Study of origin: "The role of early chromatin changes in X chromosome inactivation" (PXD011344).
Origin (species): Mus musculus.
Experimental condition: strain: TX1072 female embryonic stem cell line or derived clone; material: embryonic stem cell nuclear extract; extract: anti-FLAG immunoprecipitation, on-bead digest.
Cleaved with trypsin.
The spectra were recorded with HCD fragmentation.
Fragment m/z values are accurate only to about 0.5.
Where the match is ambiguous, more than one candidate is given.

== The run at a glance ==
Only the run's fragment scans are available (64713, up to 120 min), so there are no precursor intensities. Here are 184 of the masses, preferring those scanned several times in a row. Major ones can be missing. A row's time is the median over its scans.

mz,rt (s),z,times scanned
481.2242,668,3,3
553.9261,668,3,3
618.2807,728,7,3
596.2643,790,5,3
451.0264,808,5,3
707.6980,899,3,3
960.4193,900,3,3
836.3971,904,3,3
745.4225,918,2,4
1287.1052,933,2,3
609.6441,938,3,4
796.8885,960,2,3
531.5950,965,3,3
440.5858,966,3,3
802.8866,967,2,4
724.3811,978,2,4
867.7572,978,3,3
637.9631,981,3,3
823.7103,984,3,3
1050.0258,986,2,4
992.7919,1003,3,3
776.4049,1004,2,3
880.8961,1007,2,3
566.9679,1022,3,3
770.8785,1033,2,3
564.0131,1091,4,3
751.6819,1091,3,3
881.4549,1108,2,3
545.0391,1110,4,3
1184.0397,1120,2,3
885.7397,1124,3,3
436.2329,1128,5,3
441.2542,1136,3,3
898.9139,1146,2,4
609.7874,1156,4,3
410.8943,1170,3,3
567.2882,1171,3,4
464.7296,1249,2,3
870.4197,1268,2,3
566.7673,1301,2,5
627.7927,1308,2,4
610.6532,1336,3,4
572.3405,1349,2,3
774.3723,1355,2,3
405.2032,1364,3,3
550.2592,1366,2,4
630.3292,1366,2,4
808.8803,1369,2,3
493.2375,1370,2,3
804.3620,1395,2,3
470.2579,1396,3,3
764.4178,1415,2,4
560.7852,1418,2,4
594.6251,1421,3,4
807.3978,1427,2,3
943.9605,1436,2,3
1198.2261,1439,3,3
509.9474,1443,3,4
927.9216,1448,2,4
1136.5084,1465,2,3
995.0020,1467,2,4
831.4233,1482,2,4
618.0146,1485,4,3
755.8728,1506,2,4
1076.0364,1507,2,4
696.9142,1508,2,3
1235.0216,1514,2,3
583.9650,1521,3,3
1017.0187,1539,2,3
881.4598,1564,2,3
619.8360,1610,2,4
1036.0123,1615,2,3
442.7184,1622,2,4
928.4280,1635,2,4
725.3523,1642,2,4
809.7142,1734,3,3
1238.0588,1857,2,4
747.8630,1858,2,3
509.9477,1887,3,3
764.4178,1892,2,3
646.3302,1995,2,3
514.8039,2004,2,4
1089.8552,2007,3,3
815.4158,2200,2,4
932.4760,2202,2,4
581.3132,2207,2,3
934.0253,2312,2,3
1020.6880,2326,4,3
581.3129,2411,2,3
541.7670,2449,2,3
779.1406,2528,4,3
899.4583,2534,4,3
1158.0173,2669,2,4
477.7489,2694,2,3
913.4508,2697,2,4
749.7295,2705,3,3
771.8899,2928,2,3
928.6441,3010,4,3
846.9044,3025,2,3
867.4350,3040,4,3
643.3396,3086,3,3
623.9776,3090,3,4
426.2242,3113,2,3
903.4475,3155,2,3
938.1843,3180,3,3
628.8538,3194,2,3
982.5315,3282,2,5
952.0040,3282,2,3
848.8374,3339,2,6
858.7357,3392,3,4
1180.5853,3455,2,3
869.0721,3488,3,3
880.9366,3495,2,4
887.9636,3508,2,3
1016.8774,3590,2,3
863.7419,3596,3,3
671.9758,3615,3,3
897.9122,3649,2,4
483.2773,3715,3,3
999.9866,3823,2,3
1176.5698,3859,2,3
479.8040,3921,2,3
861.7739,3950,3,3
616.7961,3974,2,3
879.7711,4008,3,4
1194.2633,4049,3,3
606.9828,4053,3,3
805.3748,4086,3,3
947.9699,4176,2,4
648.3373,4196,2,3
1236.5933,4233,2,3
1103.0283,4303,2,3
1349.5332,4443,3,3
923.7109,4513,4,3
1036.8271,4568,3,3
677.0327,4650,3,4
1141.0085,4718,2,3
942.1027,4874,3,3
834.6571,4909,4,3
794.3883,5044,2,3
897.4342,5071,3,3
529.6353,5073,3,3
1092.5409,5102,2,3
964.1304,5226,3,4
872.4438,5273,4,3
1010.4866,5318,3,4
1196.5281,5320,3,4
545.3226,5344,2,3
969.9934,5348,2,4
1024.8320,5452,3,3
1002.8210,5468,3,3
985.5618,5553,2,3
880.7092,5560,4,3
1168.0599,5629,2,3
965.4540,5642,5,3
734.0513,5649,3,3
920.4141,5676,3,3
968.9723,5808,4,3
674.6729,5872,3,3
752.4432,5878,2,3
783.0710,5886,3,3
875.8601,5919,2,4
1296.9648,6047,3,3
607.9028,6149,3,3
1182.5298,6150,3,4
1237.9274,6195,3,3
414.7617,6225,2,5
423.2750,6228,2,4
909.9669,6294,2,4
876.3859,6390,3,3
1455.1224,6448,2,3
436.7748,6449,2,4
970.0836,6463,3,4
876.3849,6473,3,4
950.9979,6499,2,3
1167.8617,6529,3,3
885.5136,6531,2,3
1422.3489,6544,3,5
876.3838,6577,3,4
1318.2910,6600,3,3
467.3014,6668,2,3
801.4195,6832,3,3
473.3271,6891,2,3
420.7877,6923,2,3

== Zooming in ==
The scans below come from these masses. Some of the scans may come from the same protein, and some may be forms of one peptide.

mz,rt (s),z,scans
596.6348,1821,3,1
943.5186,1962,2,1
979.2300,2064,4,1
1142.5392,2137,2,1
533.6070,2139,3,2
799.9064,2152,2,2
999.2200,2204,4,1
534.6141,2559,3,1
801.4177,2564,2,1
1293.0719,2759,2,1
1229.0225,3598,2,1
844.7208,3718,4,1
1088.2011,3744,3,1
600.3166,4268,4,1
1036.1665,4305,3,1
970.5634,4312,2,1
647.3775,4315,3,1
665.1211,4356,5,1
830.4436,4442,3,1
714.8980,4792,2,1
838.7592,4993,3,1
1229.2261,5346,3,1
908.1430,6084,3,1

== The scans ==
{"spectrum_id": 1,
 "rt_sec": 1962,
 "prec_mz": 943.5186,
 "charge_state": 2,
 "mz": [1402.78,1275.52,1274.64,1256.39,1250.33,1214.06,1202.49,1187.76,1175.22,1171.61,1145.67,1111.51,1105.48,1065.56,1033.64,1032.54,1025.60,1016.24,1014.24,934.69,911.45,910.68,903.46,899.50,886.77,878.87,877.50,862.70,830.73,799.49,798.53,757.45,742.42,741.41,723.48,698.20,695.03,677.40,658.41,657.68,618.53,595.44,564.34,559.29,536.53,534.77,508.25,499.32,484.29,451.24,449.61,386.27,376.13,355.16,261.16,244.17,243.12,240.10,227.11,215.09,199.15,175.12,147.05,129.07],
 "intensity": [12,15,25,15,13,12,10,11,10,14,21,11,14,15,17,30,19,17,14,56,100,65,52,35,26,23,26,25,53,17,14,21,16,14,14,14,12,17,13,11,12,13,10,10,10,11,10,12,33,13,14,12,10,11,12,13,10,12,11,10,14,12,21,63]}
Marked peaks: 129.07 -> y1-H2O; 934.69 -> p-H2O 2+; 830.73 -> y14 2+; 903.46 -> y8; 484.29 -> b4; 1032.54 -> y9; 1274.64 -> y11; 1145.67 -> y10; 147.05 -> y1; 677.40 -> y6; 1033.64 -> y9 iso1; 1275.52 -> y11 iso1; 199.15 -> a2; 723.48 -> b6-H2O; 741.41 -> b6; 595.44 -> b5-NH3; 1402.78 -> y12; 227.11 -> b2; 355.16 -> b3; 564.34 -> y5
Top candidate: LLKEKELEPELQCSVK
Assignment confidence: secure, 99%
Other possibilities: nothing close
Source protein: LINE-1 type transposase domain-containing protein 1 (L1td1, Q587J6)

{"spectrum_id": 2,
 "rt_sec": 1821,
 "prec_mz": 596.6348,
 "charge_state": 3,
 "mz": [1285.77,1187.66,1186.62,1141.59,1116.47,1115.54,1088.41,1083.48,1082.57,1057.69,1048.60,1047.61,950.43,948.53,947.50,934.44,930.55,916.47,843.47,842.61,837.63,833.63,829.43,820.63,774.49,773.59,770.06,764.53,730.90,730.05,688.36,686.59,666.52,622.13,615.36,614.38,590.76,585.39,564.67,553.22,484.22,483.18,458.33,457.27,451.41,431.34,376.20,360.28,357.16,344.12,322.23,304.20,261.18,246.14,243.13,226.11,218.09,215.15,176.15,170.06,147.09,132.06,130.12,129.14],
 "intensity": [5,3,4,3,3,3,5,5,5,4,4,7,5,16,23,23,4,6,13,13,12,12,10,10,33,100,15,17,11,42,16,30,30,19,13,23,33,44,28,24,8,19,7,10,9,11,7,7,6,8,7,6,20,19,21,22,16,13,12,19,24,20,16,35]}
Marked peaks: 773.59 -> y14 2+; 730.05 -> y13 2+; 129.14 -> y1-H2O; 590.76 -> p-H2O 3+; 686.59 -> y12 2+; 564.67 -> y10 2+; 147.09 -> y1; 226.11 -> b2-NH3; 243.13 -> b2; 261.18 -> y2; 622.13 -> y11 2+; 764.53 -> b14 2+ or y14-H2O 2+; 215.15 -> a2; 837.63 -> y15 2+; 431.34 -> y4; 451.41 -> y8 2+; 360.28 -> y3; 1141.59 -> b10-NH3
Top candidate: NQSSEDILRDAQAVNK
Assignment confidence: secure, 99%
Other possibilities: nothing close
Source protein: Apoptosis-stimulating of p53 protein 2 (Tp53bp2, Q8CG79)

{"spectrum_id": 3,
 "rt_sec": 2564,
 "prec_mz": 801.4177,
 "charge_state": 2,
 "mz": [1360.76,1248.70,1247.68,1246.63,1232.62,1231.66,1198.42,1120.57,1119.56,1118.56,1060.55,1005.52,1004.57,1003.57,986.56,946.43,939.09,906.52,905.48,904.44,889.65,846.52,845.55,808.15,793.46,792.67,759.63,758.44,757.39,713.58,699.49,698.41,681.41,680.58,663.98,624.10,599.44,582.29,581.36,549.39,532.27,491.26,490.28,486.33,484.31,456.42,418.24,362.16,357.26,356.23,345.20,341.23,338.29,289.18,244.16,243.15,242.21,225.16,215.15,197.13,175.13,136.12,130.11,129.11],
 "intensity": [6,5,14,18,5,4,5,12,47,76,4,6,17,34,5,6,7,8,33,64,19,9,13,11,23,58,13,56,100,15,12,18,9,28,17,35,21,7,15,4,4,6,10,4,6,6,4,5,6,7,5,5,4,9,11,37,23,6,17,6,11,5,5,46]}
Marked peaks: 757.39 -> y7; 1118.56 -> y10; 904.44 -> y8; 792.67 -> p-H2O 2+; 758.44 -> y7 iso1; 1119.56 -> y10 iso1; 243.15 -> b2; 624.10 -> y11 2+; 1003.57 -> y9; 905.48 -> y8 iso1; 680.58 -> y12 2+; 599.44 -> b5; 698.41 -> b6; 1246.63 -> y11; 1004.57 -> y9 iso1; 215.15 -> a2 or y2-NH3; 581.36 -> b5-H2O; 1247.68 -> y11 iso1; 845.55 -> b7; 175.13 -> y1; 289.18 -> y3; 846.52 -> b7 iso1; 356.23 -> b3; 456.42 -> a4; 225.16 -> b2-H2O; 484.31 -> b4; 986.56 -> y9-NH3; 532.27 -> y5; 338.29 -> b3-H2O; 418.24 -> y4
Top candidate: ELLKDVFPQNEGGR
Assignment confidence: secure, 99%
Other possibilities: nothing close
Source protein: LINE-1 type transposase domain-containing protein 1 (L1td1, Q587J6)

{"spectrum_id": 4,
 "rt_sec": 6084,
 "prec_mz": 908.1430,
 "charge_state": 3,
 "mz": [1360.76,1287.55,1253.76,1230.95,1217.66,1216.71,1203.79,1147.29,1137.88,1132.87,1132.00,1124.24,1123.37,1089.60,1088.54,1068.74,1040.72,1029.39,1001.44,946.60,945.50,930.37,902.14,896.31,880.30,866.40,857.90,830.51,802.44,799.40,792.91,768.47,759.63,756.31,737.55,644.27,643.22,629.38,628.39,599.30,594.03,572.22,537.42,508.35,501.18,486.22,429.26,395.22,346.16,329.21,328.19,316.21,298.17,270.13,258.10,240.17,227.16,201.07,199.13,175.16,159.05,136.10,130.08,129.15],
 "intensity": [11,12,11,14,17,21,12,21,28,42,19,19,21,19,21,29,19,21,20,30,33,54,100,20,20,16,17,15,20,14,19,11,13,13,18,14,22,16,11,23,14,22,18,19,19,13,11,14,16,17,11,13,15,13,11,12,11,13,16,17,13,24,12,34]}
Marked peaks: 902.14 -> p-H2O 3+; 930.37 -> y16 2+; 1132.87 -> y19 2+; 945.50 -> y8; 1068.74 -> y18 2+; 136.10 -> immonium Y; 802.44 -> y14 2+; 1132.00 -> b19 2+; 737.55 -> y13 2+; 537.42 -> y9 2+; 175.16 -> y1; 346.16 -> b3; 199.13 -> b2-H2O; 866.40 -> y15 2+; 830.51 -> y7; 594.03 -> y10 2+; 270.13 -> y2-H2O; 1253.76 -> y21 2+; 1360.76 -> y12; 328.19 -> b3-H2O
Top candidate: ESEIQYLKQ(+0.98)EISSLKDELQTALR
Assignment confidence: probable, 85%
Other possibilities: ESEIQ(+0.98)YLKQEISSLKDELQTALR (outside chance, 5%)
Localization is not certain.
Source protein: Myosin phosphatase Rho-interacting protein (Mprip, P97434)

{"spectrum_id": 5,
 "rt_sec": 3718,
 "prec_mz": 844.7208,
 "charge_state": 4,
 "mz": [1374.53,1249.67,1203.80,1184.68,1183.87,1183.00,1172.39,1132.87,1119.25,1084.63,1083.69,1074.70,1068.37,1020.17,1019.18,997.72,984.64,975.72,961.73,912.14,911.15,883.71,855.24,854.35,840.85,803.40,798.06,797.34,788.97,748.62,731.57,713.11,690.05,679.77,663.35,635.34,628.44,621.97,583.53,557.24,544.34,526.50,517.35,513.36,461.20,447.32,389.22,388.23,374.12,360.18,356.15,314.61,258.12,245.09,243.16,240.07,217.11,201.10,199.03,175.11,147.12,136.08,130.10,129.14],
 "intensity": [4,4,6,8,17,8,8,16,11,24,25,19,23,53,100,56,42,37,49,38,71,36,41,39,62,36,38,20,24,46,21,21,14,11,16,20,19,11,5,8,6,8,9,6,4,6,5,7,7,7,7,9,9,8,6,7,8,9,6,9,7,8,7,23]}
Marked peaks: 984.64 -> y10; 854.35 -> b8 or b16 2+; 798.06 -> b15 2+ or b22 3+; 975.72 -> y19 2+ or b18 2+; 803.40 -> y23 3+; 129.14 -> y1-H2O; 713.11 -> b13 2+ or y14 2+; 147.12 -> y1; 243.16 -> y5 2+
Top candidate: VIPVALFNIVDSRGLINELCSHVIESAGIAPK at M+1
Assignment confidence: outside chance, 30%
Other possibilities: nothing close
Source protein: SPATA31 subfamily H member 1 (Spata31h1, A0A1W2P6U8), if the peptide is right

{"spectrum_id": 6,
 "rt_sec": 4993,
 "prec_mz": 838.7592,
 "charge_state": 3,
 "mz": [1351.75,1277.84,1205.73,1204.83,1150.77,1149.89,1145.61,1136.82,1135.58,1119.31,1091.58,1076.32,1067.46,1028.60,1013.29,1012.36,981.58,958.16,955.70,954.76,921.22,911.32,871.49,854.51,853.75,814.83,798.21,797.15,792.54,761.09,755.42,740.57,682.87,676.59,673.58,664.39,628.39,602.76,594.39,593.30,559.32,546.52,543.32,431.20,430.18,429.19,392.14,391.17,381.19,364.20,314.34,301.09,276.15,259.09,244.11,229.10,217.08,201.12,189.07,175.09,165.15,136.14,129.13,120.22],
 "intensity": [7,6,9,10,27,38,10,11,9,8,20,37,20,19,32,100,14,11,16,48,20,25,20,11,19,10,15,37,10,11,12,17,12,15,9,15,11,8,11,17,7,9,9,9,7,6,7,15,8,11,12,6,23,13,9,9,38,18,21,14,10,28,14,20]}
Marked peaks: 1012.36 -> y18 2+; 954.76 -> y17 2+; 217.08 -> b2; 1149.89 -> y20 2+; 797.15 -> y14 2+; 1076.32 -> y19 2+; 911.32 -> y16 2+; 189.07 -> a2; 1091.58 -> y10; 120.22 -> immonium F; 853.75 -> y15 2+; 740.57 -> y13 2+; 593.30 -> y5; 391.17 -> y3-H2O; 676.59 -> y12 2+; 664.39 -> y6; 175.09 -> y1; 364.20 -> b3; 792.54 -> y7; 1145.61 -> b10-H2O; 1204.83 -> y11; 546.52 -> y10 2+; 1205.73 -> y11 iso1; 602.76 -> y11 2+; 1351.75 -> y12
Top candidate: SEFQDSDLLQFLGLEKAPSPHR
Assignment confidence: secure, 99%
Other possibilities: nothing close
Source protein: Growth/differentiation factor 3 (Gdf3, Q07104)

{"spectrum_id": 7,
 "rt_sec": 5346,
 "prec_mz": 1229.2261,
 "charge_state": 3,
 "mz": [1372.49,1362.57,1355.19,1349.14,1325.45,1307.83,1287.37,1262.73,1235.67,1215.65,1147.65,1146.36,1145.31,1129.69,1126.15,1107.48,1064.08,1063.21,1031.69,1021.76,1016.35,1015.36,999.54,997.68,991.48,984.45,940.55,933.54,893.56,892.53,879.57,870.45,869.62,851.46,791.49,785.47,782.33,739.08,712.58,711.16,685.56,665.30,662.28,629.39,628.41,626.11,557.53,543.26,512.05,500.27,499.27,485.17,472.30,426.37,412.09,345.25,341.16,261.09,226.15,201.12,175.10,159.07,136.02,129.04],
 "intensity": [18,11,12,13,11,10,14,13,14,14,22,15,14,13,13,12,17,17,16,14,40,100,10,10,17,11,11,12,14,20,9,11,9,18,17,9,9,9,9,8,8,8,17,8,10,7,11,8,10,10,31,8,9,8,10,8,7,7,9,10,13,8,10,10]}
Marked peaks: 1015.36 -> y17 2+; 499.27 -> y4; 892.53 -> y7; 1372.49 -> y11; 1063.21 -> b19 2+; 662.28 -> y5; 991.48 -> y8; 791.49 -> y6; 1215.65 -> y21 2+; 893.56 -> y7 iso1; 175.10 -> y1; 557.53 -> b9 2+; 984.45 -> b8; 940.55 -> b17-H2O 2+; 628.41 -> b11 2+; 500.27 -> y4 iso1; 136.02 -> immonium Y
Top candidate: YYRDSVAEEAADLDGEINLSTCYDVTEYPVQR at M+1
Assignment confidence: favoured, 80%
Other possibilities: YYRDSVAEEAADLDGEIN(+0.98)LSTCYDVTEYPVQR (outside chance, 5%)
The extra dalton could be deamidation or an isotope peak.
Source protein: Myosin phosphatase Rho-interacting protein (Mprip, P97434)

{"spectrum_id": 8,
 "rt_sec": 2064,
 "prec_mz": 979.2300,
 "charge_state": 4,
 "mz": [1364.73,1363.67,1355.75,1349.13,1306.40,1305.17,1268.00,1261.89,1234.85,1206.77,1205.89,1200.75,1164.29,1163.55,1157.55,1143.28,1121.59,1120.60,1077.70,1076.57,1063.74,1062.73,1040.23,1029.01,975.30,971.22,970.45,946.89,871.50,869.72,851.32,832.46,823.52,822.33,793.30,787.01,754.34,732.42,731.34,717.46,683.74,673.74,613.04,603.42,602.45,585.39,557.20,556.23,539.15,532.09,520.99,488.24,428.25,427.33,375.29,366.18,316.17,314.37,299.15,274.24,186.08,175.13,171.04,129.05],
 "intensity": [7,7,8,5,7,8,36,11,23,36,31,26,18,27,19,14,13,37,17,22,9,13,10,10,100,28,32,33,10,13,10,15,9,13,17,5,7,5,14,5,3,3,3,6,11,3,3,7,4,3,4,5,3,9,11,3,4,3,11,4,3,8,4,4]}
Marked peaks: 1120.60 -> y31 3+; 1268.00 -> y35 3+; 946.89 -> b27 3+; 1205.89 -> y33 3+; 1163.55 -> y32 3+; 1076.57 -> y9; 1077.70 -> y9 iso1; 832.46 -> y7; 1143.28 -> b32 3+; 731.34 -> y6; 375.29 -> y3; 299.15 -> b3; 602.45 -> y5; 427.33 -> b4; 175.13 -> y1; 556.23 -> b5; 1363.67 -> b13-H2O; 732.42 -> y6 iso1; 488.24 -> y4; 274.24 -> y2; 171.04 -> b2; 366.18 -> y6 2+; 557.20 -> b5 iso1; 428.25 -> b4 iso1
Top candidate: IGQQEGDAISERPKPGEKVEELSSGTDEDTENLTVR
Assignment confidence: secure, 99%
Other possibilities: nothing close
Source protein: LINE-1 type transposase domain-containing protein 1 (L1td1, Q587J6)

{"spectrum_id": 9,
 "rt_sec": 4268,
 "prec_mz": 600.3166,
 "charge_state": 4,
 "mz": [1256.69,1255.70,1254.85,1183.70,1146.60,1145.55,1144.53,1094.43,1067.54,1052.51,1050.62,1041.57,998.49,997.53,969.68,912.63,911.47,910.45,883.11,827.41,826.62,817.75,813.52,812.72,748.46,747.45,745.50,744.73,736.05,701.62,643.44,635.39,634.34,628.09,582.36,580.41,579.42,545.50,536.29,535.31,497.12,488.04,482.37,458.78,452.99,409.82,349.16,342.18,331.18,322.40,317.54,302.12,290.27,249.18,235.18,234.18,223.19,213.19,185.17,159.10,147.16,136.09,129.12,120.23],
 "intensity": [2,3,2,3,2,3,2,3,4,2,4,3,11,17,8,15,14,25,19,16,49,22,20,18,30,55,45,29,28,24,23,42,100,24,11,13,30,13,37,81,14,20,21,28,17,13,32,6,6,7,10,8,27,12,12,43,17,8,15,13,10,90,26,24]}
Marked peaks: 634.34 -> y5; 136.09 -> immonium Y; 535.31 -> y4; 747.45 -> y6; 826.62 -> b14 2+; 234.18 -> y2; 635.39 -> y5 iso1; 536.29 -> y4 iso1; 349.16 -> y3; 748.46 -> y6 iso1; 736.05 -> b13-H2O 2+; 129.12 -> y1-H2O; 910.45 -> y7; 701.62 -> b12 2+; 628.09 -> b11 2+; 120.23 -> immonium F; 643.44 -> b5; 813.52 -> b7; 883.11 -> b15 2+; 997.53 -> y8; 497.12 -> b13 3+; 911.47 -> y7 iso1; 159.10 -> immonium W; 998.49 -> y8 iso1; 147.16 -> y1; 322.40 -> b5 2+; 342.18 -> b3-NH3; 1183.70 -> b10; 1144.53 -> y9; 1254.85 -> b11; 1052.51 -> b9-H2O
Top candidate: KETFHGLKELAFSYLVWDSK
Assignment confidence: secure, 99%
Other possibilities: nothing close
Source protein: LINE-1 type transposase domain-containing protein 1 (L1td1, Q587J6)

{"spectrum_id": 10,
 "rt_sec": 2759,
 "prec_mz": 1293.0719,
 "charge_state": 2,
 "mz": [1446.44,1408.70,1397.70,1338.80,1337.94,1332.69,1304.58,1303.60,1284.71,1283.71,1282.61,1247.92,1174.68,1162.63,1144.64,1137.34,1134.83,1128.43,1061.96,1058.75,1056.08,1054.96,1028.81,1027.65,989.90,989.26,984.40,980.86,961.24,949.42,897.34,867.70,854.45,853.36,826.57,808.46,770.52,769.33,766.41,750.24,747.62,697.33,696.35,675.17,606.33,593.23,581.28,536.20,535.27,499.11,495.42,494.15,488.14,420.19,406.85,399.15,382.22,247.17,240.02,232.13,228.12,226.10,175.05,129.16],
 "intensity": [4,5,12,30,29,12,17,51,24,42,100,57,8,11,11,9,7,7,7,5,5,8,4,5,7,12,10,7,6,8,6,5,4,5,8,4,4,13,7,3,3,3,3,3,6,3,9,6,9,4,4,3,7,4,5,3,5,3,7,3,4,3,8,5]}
Marked peaks: 1282.61 -> y12; 1303.60 -> b12; 1283.71 -> y12 iso1; 1304.58 -> b12 iso1; 769.33 -> b6; 1397.70 -> y13; 984.40 -> b9; 535.27 -> b4; 581.28 -> y4; 826.57 -> b7; 175.05 -> y1; 1128.43 -> y10; 240.02 -> b2-NH3; 766.41 -> y6; 606.33 -> b5; 853.36 -> y7; 808.46 -> b7-H2O; 770.52 -> b6 iso1; 420.19 -> b3
Top candidate: KQYDAYGSAGFDPGTSSSGQGYWR
Assignment confidence: secure, 99%
Other possibilities: nothing close
Source protein: DnaJ homolog subfamily A member 3, mitochondrial (Dnaja3, Q99M87)

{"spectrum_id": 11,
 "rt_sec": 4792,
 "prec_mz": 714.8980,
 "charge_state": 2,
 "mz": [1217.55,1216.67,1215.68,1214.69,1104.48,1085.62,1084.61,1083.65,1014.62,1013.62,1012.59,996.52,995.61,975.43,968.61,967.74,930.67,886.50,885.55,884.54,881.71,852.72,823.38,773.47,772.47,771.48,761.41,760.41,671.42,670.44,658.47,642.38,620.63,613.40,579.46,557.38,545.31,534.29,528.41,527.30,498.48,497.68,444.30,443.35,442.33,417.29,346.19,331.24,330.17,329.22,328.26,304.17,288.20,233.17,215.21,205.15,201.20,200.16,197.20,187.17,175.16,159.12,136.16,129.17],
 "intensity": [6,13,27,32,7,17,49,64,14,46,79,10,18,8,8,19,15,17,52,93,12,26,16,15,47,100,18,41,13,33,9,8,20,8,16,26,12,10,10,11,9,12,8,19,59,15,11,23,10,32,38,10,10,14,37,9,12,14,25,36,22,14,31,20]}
Marked peaks: 771.48 -> y7; 884.54 -> y8; 1012.59 -> y9; 1083.65 -> y10; 442.33 -> y4; 885.55 -> y8 iso1; 1084.61 -> y10 iso1; 772.47 -> y7 iso1; 1013.62 -> y9 iso1; 328.26 -> b3-H2O; 215.21 -> b2; 187.17 -> a2; 670.44 -> y6; 1214.69 -> y11; 1215.68 -> y11 iso1; 557.38 -> y5; 197.20 -> b2-H2O; 175.16 -> y1; 443.35 -> y4 iso1; 995.61 -> y9-NH3; 417.29 -> b4; 671.42 -> y6 iso1; 545.31 -> b5; 346.19 -> b3; 527.30 -> b5-H2O; 996.52 -> y9-NH3 iso1; 658.47 -> b6 or y12 2+
Top candidate: LTMAQLTLDLGPR
Assignment confidence: secure, 99%
Other possibilities: nothing close
Source protein: Growth/differentiation factor 3 (Gdf3, Q07104)

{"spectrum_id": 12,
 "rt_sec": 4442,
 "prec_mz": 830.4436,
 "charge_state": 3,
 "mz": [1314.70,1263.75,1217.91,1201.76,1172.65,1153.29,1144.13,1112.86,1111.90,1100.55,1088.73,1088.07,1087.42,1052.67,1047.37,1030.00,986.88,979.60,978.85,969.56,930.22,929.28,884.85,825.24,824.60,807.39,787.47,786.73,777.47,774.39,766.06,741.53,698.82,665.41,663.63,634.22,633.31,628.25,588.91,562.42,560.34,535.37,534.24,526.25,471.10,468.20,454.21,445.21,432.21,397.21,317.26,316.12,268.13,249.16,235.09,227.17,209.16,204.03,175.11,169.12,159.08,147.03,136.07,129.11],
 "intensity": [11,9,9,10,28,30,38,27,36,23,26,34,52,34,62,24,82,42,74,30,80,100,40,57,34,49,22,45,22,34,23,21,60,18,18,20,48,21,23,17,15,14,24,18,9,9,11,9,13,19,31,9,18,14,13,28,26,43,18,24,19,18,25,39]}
Marked peaks: 929.28 -> y18 2+; 978.85 -> y19 2+; 1047.37 -> y20 2+; 825.24 -> b16 2+; 1087.42 -> b21 2+; 633.31 -> b6; 786.73 -> y15 2+; 204.03 -> y2; 129.11 -> y1-H2O; 1111.90 -> y21 2+; 774.39 -> y22 3+; 824.60 -> p-H2O 3+; 317.26 -> y3; 969.56 -> y19-H2O 2+; 534.24 -> b5; 1030.00 -> b20 2+; 169.12 -> b2; 777.47 -> y15-H2O 2+; 741.53 -> y21 3+; 634.22 -> b6 iso1; 159.08 -> y3 2+; 397.21 -> b4; 268.13 -> b3; 147.03 -> y1; 560.34 -> y5; 432.21 -> y4
Top candidate: APVEHVVADAGAFLRDAPLQDIGK
Assignment confidence: secure, 99%
Other possibilities: nothing close
Source protein: RNA-binding protein NOB1 (Nob1, Q8BW10)

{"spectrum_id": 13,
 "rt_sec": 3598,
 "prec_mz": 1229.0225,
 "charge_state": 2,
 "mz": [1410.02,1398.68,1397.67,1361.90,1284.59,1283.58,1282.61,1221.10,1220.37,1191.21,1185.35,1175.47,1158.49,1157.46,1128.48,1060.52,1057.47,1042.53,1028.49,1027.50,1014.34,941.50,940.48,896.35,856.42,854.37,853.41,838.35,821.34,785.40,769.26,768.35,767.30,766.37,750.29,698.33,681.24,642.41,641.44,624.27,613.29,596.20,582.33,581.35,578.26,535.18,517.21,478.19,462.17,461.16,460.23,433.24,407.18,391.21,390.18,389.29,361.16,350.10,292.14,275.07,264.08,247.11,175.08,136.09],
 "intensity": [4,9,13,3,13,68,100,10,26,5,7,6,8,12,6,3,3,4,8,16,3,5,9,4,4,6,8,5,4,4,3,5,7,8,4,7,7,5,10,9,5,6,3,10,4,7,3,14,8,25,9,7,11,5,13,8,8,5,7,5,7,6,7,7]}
Against scan 10, the neutral mass is about 128.10 Da lighter. The peaks in common include scan 10's y1, y4, y6, y7, y10, y12 and y13. Moved by the same mass: scan 10's b3 to 292.14 (b2 here), b4 to 407.18 (b3 here), b5 to 478.19 (b4 here), b6 to 641.44 (b5 here), b7 to 698.33 (b6 here).
Marked peaks: 1282.61 -> y12; 1283.58 -> y12 iso1; 1220.37 -> p-H2O 2+; 461.16 -> b4-NH3; 1027.50 -> y9; 478.19 -> b4; 390.18 -> b3-NH3; 1397.67 -> y13; 1157.46 -> b11-H2O; 407.18 -> b3; 641.44 -> b5; 581.35 -> y4; 624.27 -> b5-NH3; 460.23 -> b4-H2O; 1398.68 -> y13 iso1; 940.48 -> y8; 462.17 -> b4-NH3 iso1; 361.16 -> y2; 766.37 -> y6; 389.29 -> b3-H2O; 1028.49 -> y9 iso1; 853.41 -> y7; 698.33 -> b6; 681.24 -> b6-NH3; 175.08 -> y1; 136.09 -> immonium Y; 292.14 -> b2; 264.08 -> a2; 1175.47 -> b11; 1128.48 -> y10; 275.07 -> b2-NH3; 642.41 -> b5 iso1; 838.35 -> b8-H2O; 941.50 -> y8 iso1; 613.29 -> a5; 391.21 -> b3-NH3 iso1; 785.40 -> b7; 856.42 -> b8; 896.35 -> b9-NH3; 1042.53 -> b10-H2O; 582.33 -> y4 iso1; 1060.52 -> b10
Top candidate: QYDAYGSAGFDPGTSSSGQGYWR
Assignment confidence: secure, 99%
Other possibilities: nothing close
Source protein: DnaJ homolog subfamily A member 3, mitochondrial (Dnaja3, Q99M87)

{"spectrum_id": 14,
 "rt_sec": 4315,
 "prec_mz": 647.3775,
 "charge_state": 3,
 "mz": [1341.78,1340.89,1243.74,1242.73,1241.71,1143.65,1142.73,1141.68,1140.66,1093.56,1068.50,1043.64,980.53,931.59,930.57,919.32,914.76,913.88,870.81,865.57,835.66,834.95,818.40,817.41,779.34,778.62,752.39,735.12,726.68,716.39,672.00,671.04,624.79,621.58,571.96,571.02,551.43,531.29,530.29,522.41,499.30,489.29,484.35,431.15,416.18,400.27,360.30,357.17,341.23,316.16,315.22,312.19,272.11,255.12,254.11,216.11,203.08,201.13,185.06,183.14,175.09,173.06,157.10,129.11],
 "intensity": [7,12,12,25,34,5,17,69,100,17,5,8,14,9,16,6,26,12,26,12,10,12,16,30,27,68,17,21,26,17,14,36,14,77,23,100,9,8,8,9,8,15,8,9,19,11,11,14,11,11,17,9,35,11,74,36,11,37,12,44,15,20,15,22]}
Marked peaks: 1140.66 -> y10; 571.02 -> y10 2+; 621.58 -> y11 2+; 254.11 -> b3-H2O; 1141.68 -> y10 iso1; 778.62 -> y14 2+; 183.14 -> b2-H2O; 201.13 -> b2; 671.04 -> y12 2+; 272.11 -> b3; 1241.71 -> y11; 817.41 -> y7; 870.81 -> y16 2+; 1242.73 -> y11 iso1; 735.12 -> y13 2+; 173.06 -> a2; 716.39 -> y6; 818.40 -> y7 iso1; 930.57 -> y8; 157.10 -> y1-H2O; 489.29 -> y4; 175.09 -> y1; 913.88 -> y17 2+; 1340.89 -> y12; 834.95 -> y15 2+; 360.30 -> y3; 522.41 -> y9 2+; 931.59 -> y8 iso1; 1043.64 -> y9; 1341.78 -> y12 iso1
Top candidate: LSALSQVTPLLTNIEKGR
Assignment confidence: secure, 99%
Other possibilities: nothing close
Source protein: LINE-1 type transposase domain-containing protein 1 (L1td1, Q587J6)

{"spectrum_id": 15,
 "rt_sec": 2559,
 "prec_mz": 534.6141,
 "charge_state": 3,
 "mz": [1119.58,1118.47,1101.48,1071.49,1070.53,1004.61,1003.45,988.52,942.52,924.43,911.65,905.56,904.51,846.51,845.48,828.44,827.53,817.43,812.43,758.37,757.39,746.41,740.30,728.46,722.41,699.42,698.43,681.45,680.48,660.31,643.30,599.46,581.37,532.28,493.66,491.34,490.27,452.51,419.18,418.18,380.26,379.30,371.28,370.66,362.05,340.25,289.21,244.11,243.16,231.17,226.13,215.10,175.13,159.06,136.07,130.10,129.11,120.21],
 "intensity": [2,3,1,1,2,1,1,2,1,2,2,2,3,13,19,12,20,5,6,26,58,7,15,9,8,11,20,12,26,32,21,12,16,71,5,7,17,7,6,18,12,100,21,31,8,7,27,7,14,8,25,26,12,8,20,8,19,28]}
Same neutral mass as scan 3, in a different charge state and at about the same time. The peaks in common include scan 3's y1, y3, y4, y5, y7, y8, y9 and y10.
Marked peaks: 379.30 -> y7 2+; 532.28 -> y5; 757.39 -> y7; 660.31 -> y6; 370.66 -> y7-H2O 2+ or y7-NH3 2+; 120.21 -> immonium F; 289.21 -> y3; 758.37 -> y7 iso1; 215.10 -> y2-NH3 or a2; 680.48 -> y12 2+ or b6-H2O; 643.30 -> y6-NH3; 698.43 -> b6; 827.53 -> b7-H2O; 845.48 -> b7; 418.18 -> y4; 581.37 -> b5-H2O; 740.30 -> y7-NH3; 243.16 -> b2; 846.51 -> b7 iso1; 175.13 -> y1; 599.46 -> b5; 828.44 -> b7-H2O iso1; 699.42 -> b6 iso1; 419.18 -> y4 iso1; 1118.47 -> y10; 904.51 -> y8; 1070.53 -> b9; 905.56 -> y8 iso1; 1119.58 -> y10 iso1; 942.52 -> b8; 1003.45 -> y9; 1071.49 -> b9 iso1
Top candidate: ELLKDVFPQNEGGR
Assignment confidence: secure, 99%
Other possibilities: nothing close
Source protein: LINE-1 type transposase domain-containing protein 1 (L1td1, Q587J6)

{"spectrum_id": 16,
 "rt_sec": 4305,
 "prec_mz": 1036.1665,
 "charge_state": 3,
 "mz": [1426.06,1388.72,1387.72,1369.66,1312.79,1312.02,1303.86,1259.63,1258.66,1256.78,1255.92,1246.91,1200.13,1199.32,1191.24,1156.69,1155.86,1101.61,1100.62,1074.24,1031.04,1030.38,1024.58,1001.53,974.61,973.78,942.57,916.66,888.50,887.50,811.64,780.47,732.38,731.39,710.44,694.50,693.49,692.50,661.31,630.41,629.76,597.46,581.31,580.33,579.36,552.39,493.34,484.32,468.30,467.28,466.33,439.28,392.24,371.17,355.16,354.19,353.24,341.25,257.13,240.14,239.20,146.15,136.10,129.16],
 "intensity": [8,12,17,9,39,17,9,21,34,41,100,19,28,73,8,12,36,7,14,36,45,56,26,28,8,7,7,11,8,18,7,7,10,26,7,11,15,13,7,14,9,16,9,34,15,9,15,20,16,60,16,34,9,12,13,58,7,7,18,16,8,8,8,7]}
Marked peaks: 1255.92 -> y24 2+; 1199.32 -> y23 2+; 467.28 -> b4-NH3; 354.19 -> b3-NH3; 1030.38 -> p-H2O 3+; 1074.24 -> y21 2+; 1155.86 -> y22 2+; 580.33 -> b5-NH3; 1258.66 -> y13; 1001.53 -> y10; 731.39 -> y7; 1259.63 -> y13 iso1; 484.32 -> b4; 257.13 -> b2; 887.50 -> y9; 1312.02 -> y25 2+; 1387.72 -> y14; 466.33 -> b4-H2O; 597.46 -> b5; 240.14 -> b2-NH3; 468.30 -> b4-NH3 iso1; 693.49 -> b6-NH3; 493.34 -> y5; 579.36 -> b5-H2O; 630.41 -> y6; 1100.62 -> y11; 355.16 -> b3-NH3 iso1; 692.50 -> b6-H2O; 1388.72 -> y14 iso1; 371.17 -> b3; 916.66 -> y18 2+; 732.38 -> y7 iso1; 1369.66 -> y14-H2O; 581.31 -> b5-NH3 iso1; 392.24 -> y4; 888.50 -> y9 iso1; 239.20 -> b2-H2O; 136.10 -> immonium Y; 1426.06 -> y27 2+; 942.57 -> b8-H2O; 973.78 -> y19 2+; 710.44 -> b6; 780.47 -> b7-NH3; 353.24 -> b3-H2O
Top candidate: QQNLILSYAEDETDVEGTVNGVTHTSTGK
Assignment confidence: secure, 99%
Other possibilities: nothing close
Source protein: a variant or close relative of DnaJ homolog subfamily A member 3, mitochondrial (Dnaja3, Q99M87)

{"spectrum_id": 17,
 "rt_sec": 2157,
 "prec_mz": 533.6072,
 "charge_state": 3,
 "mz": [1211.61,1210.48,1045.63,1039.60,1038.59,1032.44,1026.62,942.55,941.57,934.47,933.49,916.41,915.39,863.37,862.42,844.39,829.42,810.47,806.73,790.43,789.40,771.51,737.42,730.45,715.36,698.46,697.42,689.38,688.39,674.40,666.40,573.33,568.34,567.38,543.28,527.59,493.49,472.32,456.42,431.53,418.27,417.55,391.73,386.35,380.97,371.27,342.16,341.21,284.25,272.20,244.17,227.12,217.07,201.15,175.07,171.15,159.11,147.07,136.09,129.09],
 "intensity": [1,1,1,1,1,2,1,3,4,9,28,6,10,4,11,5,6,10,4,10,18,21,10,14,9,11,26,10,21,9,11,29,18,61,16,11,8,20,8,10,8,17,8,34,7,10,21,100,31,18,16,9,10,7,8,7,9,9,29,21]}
Marked peaks: 341.21 -> y3; 567.38 -> y5; 284.25 -> y5 2+; 933.49 -> b9; 129.09 -> y1-H2O; 272.20 -> b5 2+; 568.34 -> y5 iso1; 244.17 -> y2; 543.28 -> b5; 527.59 -> p-H2O 3+; 862.42 -> b8; 666.40 -> y6; 737.42 -> y7; 915.39 -> b9-H2O; 217.07 -> b2; 934.47 -> b9 iso1; 715.36 -> b7; 147.07 -> y1; 227.12 -> y2-NH3; 418.27 -> a4; 171.15 -> y3 2+; 844.39 -> b8-H2O; 941.57 -> y9; 863.37 -> b8 iso1; 1032.44 -> b10
Top candidate: TDKTPDGFAVPEPPK
Assignment confidence: secure, 99%
Other possibilities: nothing close
Source protein: ATP-dependent RNA helicase DDX42 (Ddx42, Q810A7)

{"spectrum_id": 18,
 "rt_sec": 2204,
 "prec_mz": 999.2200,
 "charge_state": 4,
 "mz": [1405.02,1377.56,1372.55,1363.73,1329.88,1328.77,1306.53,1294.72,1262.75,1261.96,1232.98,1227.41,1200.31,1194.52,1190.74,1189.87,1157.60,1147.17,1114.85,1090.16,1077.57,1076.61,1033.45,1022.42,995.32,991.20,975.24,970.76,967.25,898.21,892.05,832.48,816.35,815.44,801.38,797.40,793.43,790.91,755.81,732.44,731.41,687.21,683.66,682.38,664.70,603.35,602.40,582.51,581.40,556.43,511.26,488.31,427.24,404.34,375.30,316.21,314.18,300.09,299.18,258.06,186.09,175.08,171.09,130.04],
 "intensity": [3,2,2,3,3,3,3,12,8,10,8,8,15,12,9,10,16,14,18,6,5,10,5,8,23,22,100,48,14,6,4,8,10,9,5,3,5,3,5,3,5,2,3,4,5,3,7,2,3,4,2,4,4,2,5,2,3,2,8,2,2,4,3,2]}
Marked peaks: 1200.31 -> y33-H3PO4 3+; 1147.17 -> y31 3+; 1294.72 -> y35 3+; 1194.52 -> y21 2+; 1261.96 -> y35-H3PO4 3+; 1076.61 -> y9; 1189.87 -> y32 3+; 815.44 -> y7-NH3; 299.18 -> b3; 602.40 -> y5; 1077.57 -> y9 iso1; 731.41 -> y6; 375.30 -> y3; 488.31 -> y4; 556.43 -> b5; 175.08 -> y1; 427.24 -> b4; 1363.73 -> b13-H2O; 603.35 -> y5 iso1; 732.44 -> y6 iso1; 171.09 -> b2
Top candidate: IGQQEGDAISERPKPGEKVEELS(+79.97)SGTDEDTENLTVR
Assignment confidence: outside chance, 25%
Other possibilities: IGQQEGDAISERPKPGEKVEELSS(+79.97)GTDEDTENLTVR (outside chance, 25%); IGQQEGDAISERPKPGEKVEELSSGT(+79.97)DEDTENLTVR (outside chance, 20%); IGQQEGDAIS(+79.97)ERPKPGEKVEELSSGTDEDTENLTVR (outside chance, 15%)
Localization is not certain.
Source protein: LINE-1 type transposase domain-containing protein 1 (L1td1, Q587J6)

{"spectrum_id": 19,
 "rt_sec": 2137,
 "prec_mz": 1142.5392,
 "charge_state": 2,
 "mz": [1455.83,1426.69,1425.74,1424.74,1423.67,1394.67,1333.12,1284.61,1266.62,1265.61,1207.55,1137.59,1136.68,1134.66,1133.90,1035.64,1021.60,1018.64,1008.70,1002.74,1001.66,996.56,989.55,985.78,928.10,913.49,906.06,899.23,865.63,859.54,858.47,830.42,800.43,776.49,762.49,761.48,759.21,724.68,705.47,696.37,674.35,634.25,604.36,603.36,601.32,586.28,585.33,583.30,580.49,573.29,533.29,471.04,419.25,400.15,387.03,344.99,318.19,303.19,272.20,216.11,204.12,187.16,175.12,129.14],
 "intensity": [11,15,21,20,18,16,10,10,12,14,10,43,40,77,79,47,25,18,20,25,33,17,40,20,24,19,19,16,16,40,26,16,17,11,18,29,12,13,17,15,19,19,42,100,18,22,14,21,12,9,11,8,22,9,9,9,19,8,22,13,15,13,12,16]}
Marked peaks: 603.36 -> y6; 1133.90 -> p-H2O 2+; 1035.64 -> y20 2+; 1137.59 -> b11; 604.36 -> y6 iso1; 761.48 -> y8; 858.47 -> a9; 586.28 -> y6-NH3; 419.25 -> y4; 583.30 -> b6-H2O; 674.35 -> y7; 318.19 -> y3; 1018.64 -> y10; 601.32 -> b6; 762.49 -> y8 iso1; 129.14 -> y1-H2O; 899.23 -> y17 2+; 1394.67 -> b13; 696.37 -> b7-H2O; 204.12 -> y2; 585.33 -> y6-H2O; 187.16 -> a2 or y2-NH3; 1455.83 -> y14; 1284.61 -> y12; 573.29 -> a6
Top candidate: TLTDGLLDGNHEQESAPSTNGK
Assignment confidence: secure, 99%
Other possibilities: nothing close
Source protein: Liprin-alpha 1 (Ppfia1, B8QI33)

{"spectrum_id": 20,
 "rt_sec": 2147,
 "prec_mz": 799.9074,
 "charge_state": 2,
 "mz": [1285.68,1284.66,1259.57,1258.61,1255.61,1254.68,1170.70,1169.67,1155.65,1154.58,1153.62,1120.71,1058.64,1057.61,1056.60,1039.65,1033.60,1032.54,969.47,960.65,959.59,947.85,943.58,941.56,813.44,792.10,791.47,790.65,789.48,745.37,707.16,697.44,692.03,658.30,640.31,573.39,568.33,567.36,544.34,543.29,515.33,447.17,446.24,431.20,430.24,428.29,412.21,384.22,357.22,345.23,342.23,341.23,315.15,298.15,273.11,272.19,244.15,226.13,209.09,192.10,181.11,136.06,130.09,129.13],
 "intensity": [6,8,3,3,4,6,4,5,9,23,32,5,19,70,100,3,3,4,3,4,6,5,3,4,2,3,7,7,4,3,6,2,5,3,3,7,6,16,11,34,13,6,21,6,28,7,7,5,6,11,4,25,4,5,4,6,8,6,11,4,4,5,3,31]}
The same neutral mass as scan 17, in a different charge state and at about the same time. Recurring here: scan 17's b5, b10, y2, y3, y5 and y9.
Marked peaks: 1056.60 -> y10; 1057.61 -> y10 iso1; 543.29 -> b5; 1153.62 -> y11; 129.13 -> y1-H2O; 341.23 -> y3; 1154.58 -> y11 iso1; 446.24 -> b4; 567.36 -> y5; 515.33 -> a5; 544.34 -> b5 iso1; 345.23 -> b3; 244.15 -> y2; 428.29 -> b4-H2O; 568.33 -> y5 iso1; 1254.68 -> y12; 226.13 -> y2-H2O; 447.17 -> b4 iso1; 692.03 -> y13 2+; 1032.54 -> b10; 941.56 -> y9; 1255.61 -> y12 iso1; 658.30 -> b6; 1258.61 -> b12; 1033.60 -> b10 iso1; 1259.57 -> b12 iso1; 640.31 -> b6-H2O; 697.44 -> b7-H2O
Top candidate: TDKTPDGFAVPEPPK
Assignment confidence: secure, 99%
Other possibilities: nothing close
Source protein: ATP-dependent RNA helicase DDX42 (Ddx42, Q810A7)

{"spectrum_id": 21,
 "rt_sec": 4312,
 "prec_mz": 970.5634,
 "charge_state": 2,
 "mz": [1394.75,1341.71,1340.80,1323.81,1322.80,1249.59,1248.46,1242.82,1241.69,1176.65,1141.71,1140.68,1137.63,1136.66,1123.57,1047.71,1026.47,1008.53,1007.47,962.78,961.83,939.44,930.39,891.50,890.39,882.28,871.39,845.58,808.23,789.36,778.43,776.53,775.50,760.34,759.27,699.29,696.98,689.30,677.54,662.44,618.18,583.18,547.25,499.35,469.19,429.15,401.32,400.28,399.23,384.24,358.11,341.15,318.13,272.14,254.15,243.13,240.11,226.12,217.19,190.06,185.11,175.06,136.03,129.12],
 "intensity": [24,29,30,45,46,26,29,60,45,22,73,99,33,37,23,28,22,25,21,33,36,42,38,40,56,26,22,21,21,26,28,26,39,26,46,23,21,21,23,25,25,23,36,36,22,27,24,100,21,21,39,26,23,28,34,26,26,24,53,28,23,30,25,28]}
The same neutral mass as scan 14, in a different charge state and at about the same time. The peaks in common include that scan's b3, y1, y8, y10, y11, y12 and y14 2+.
Marked peaks: 1140.68 -> y10; 1141.71 -> y10 iso1; 1241.69 -> y11; 930.39 -> y8; 961.83 -> p-H2O 2+; 254.15 -> b3-H2O; 1340.80 -> y12; 175.06 -> y1; 1341.71 -> y12 iso1; 778.43 -> y14 2+; 272.14 -> b3; 583.18 -> b6-NH3; 1123.57 -> b11; 699.29 -> b7; 1026.47 -> y9-NH3
Top candidate: LSALSQVTPLLTNIEKGR
Assignment confidence: probable, 90%
Other possibilities: nothing close
Source protein: LINE-1 type transposase domain-containing protein 1 (L1td1, Q587J6)

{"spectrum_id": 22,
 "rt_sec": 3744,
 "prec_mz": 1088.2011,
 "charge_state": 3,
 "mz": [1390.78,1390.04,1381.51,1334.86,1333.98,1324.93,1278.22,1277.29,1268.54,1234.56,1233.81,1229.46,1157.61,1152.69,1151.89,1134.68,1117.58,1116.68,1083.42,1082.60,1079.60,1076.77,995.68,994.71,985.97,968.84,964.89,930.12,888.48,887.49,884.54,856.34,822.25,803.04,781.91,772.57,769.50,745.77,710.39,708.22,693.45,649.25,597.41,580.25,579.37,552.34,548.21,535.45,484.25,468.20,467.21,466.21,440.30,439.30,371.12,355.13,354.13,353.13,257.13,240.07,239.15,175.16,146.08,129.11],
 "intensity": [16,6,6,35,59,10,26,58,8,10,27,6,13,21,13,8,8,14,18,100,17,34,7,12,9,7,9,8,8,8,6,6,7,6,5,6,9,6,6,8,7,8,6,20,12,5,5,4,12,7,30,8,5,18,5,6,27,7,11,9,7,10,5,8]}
Against scan 16, this peptide measures about 156.10 Da heavier. Shared peaks include scan 16's b2, b3, b4, b5 and b6. Moved by the same mass, divided by the ion's charge: scan 16's y4 to 548.21 (y5 here), y5 to 649.25 (y6 here), y7 to 887.49 (y8 here), y10 to 1157.61 (y11 here), y18 2+ to 994.71 (y19 2+ here).
Marked peaks: 1082.60 -> p-H2O 3+; 1333.98 -> y25 2+; 1277.29 -> y24 2+; 467.21 -> b4-NH3; 1233.81 -> y23 2+; 354.13 -> b3-NH3; 580.25 -> b5-NH3; 1116.68 -> y21 2+; 1157.61 -> y11; 1151.89 -> y22 2+; 579.37 -> b5-H2O or y11 2+; 994.71 -> y19 2+; 484.25 -> b4; 257.13 -> b2; 175.16 -> y1; 240.07 -> b2-NH3; 964.89 -> y27 3+; 769.50 -> a7 or y7-NH3; 985.97 -> y19-NH3 2+ or y19-H2O 2+; 466.21 -> b4-H2O; 708.22 -> y14 2+; 930.12 -> y18 2+; 649.25 -> y6; 887.49 -> y8; 693.45 -> b6-NH3; 822.25 -> y16 2+; 239.15 -> b2-H2O; 468.20 -> b4-NH3 iso1; 353.13 -> b3-H2O; 1390.04 -> y26 2+; 597.41 -> b5; 710.39 -> b6; 355.13 -> b3-NH3 iso1; 772.57 -> y15 2+; 371.12 -> b3; 548.21 -> y5
Top candidate: QQNLILSYAEDETDVEGTVNGVTHTSTGKR
Assignment confidence: secure, 99%
Other possibilities: nothing close
Source protein: a variant or close relative of DnaJ homolog subfamily A member 3, mitochondrial (Dnaja3, Q99M87)

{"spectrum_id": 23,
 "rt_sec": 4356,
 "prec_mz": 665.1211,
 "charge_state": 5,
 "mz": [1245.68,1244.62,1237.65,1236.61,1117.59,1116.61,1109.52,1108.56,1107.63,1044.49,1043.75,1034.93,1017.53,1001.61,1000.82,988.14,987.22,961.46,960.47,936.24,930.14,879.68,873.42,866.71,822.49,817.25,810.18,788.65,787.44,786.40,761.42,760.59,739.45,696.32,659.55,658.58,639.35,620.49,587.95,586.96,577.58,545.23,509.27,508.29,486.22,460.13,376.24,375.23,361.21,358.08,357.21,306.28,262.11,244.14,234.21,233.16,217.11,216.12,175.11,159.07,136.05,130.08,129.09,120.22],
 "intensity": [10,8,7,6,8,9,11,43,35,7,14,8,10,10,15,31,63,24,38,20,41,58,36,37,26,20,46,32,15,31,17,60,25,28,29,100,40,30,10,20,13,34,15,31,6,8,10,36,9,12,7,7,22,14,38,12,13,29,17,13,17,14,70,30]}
Marked peaks: 658.58 -> b19 3+; 987.22 -> b19 2+; 930.14 -> b18 2+; 639.35 -> y4; 960.47 -> y7; 873.42 -> y6; 1107.63 -> y8; 545.23 -> b16 3+; 788.65 -> b15 2+; 786.40 -> y5; 508.29 -> y3; 620.49 -> b18 3+; 120.22 -> immonium F; 216.12 -> b2; 696.32 -> b20 3+; 961.46 -> y7 iso1; 817.25 -> b16 2+ or b23 3+; 175.11 -> y1; 787.44 -> y5 iso1; 1043.75 -> b20 2+; 577.58 -> b17 3+; 159.07 -> immonium W; 361.21 -> y2; 1236.61 -> y9
Top candidate: SKPLQEAVDRGHAADGPENLEFSSFMFWR
Assignment confidence: secure, 99%
Other possibilities: nothing close
Source protein: RNA-binding protein NOB1 (Nob1, Q8BW10)

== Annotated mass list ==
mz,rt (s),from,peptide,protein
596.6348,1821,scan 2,NQSSEDILRDAQAVNK,Tp53bp2
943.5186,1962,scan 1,LLKEKELEPELQCSVK,L1td1
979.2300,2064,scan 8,IGQQEGDAISERPKPGEKVEELSSGTDEDTENLTVR,L1td1
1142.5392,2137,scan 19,TLTDGLLDGNHEQESAPSTNGK,Ppfia1
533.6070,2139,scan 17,TDKTPDGFAVPEPPK,Ddx42
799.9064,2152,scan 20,TDKTPDGFAVPEPPK,Ddx42
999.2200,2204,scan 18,IGQQEGDAISERPKPGEKVEELS(+79.97)SGTDEDTENLTVR (site uncertain),L1td1
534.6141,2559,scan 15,ELLKDVFPQNEGGR,L1td1
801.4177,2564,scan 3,ELLKDVFPQNEGGR,L1td1
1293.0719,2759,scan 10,KQYDAYGSAGFDPGTSSSGQGYWR,Dnaja3
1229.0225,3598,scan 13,QYDAYGSAGFDPGTSSSGQGYWR,Dnaja3
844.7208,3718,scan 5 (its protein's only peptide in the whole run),VIPVALFNIVDSRGLINELCSHVIESAGIAPK at M+1 (only a guess),"Spata31h1, if the peptide is right (rests on one peptide)"
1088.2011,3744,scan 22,QQNLILSYAEDETDVEGTVNGVTHTSTGKR,a variant or close relative of Dnaja3
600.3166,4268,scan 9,KETFHGLKELAFSYLVWDSK,L1td1
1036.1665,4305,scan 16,QQNLILSYAEDETDVEGTVNGVTHTSTGK,a variant or close relative of Dnaja3
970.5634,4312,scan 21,LSALSQVTPLLTNIEKGR,L1td1
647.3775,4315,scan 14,LSALSQVTPLLTNIEKGR,L1td1
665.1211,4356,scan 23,SKPLQEAVDRGHAADGPENLEFSSFMFWR,Nob1
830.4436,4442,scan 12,APVEHVVADAGAFLRDAPLQDIGK,Nob1
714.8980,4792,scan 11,LTMAQLTLDLGPR,Gdf3
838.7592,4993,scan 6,SEFQDSDLLQFLGLEKAPSPHR,Gdf3
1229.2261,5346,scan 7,YYRDSVAEEAADLDGEINLSTCYDVTEYPVQR at M+1 (uncertain),Mprip
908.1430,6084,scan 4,ESEIQYLKQ(+0.98)EISSLKDELQTALR (site uncertain),Mprip

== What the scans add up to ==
- Scans 1, 3, 8, 9, 14, 15, 18 and 21: 5 peptides of LINE-1 type transposase domain-containing protein 1 (L1td1, Q587J6). These scans cover residues 87-122, 226-241, 271-284, 424-443 and 494-511 of its 782 residues.
- Scans 4 and 7: 2 peptides of Myosin phosphatase Rho-interacting protein (Mprip, P97434). These scans cover residues 416-447 and 909-931 of its 1024 residues.
- Scans 6 and 11: 2 peptides of Growth/differentiation factor 3 (Gdf3, Q07104). These scans cover residues 23-44 and 123-135 of its 366 residues.
- Scans 10, 13, 16 and 22: 4 peptides of DnaJ homolog subfamily A member 3, mitochondrial (Dnaja3, Q99M87) or of its close relatives.
- Scans 12 and 23: 2 peptides of RNA-binding protein NOB1 (Nob1, Q8BW10). These scans cover residues 2-25 and 134-162 of its 403 residues.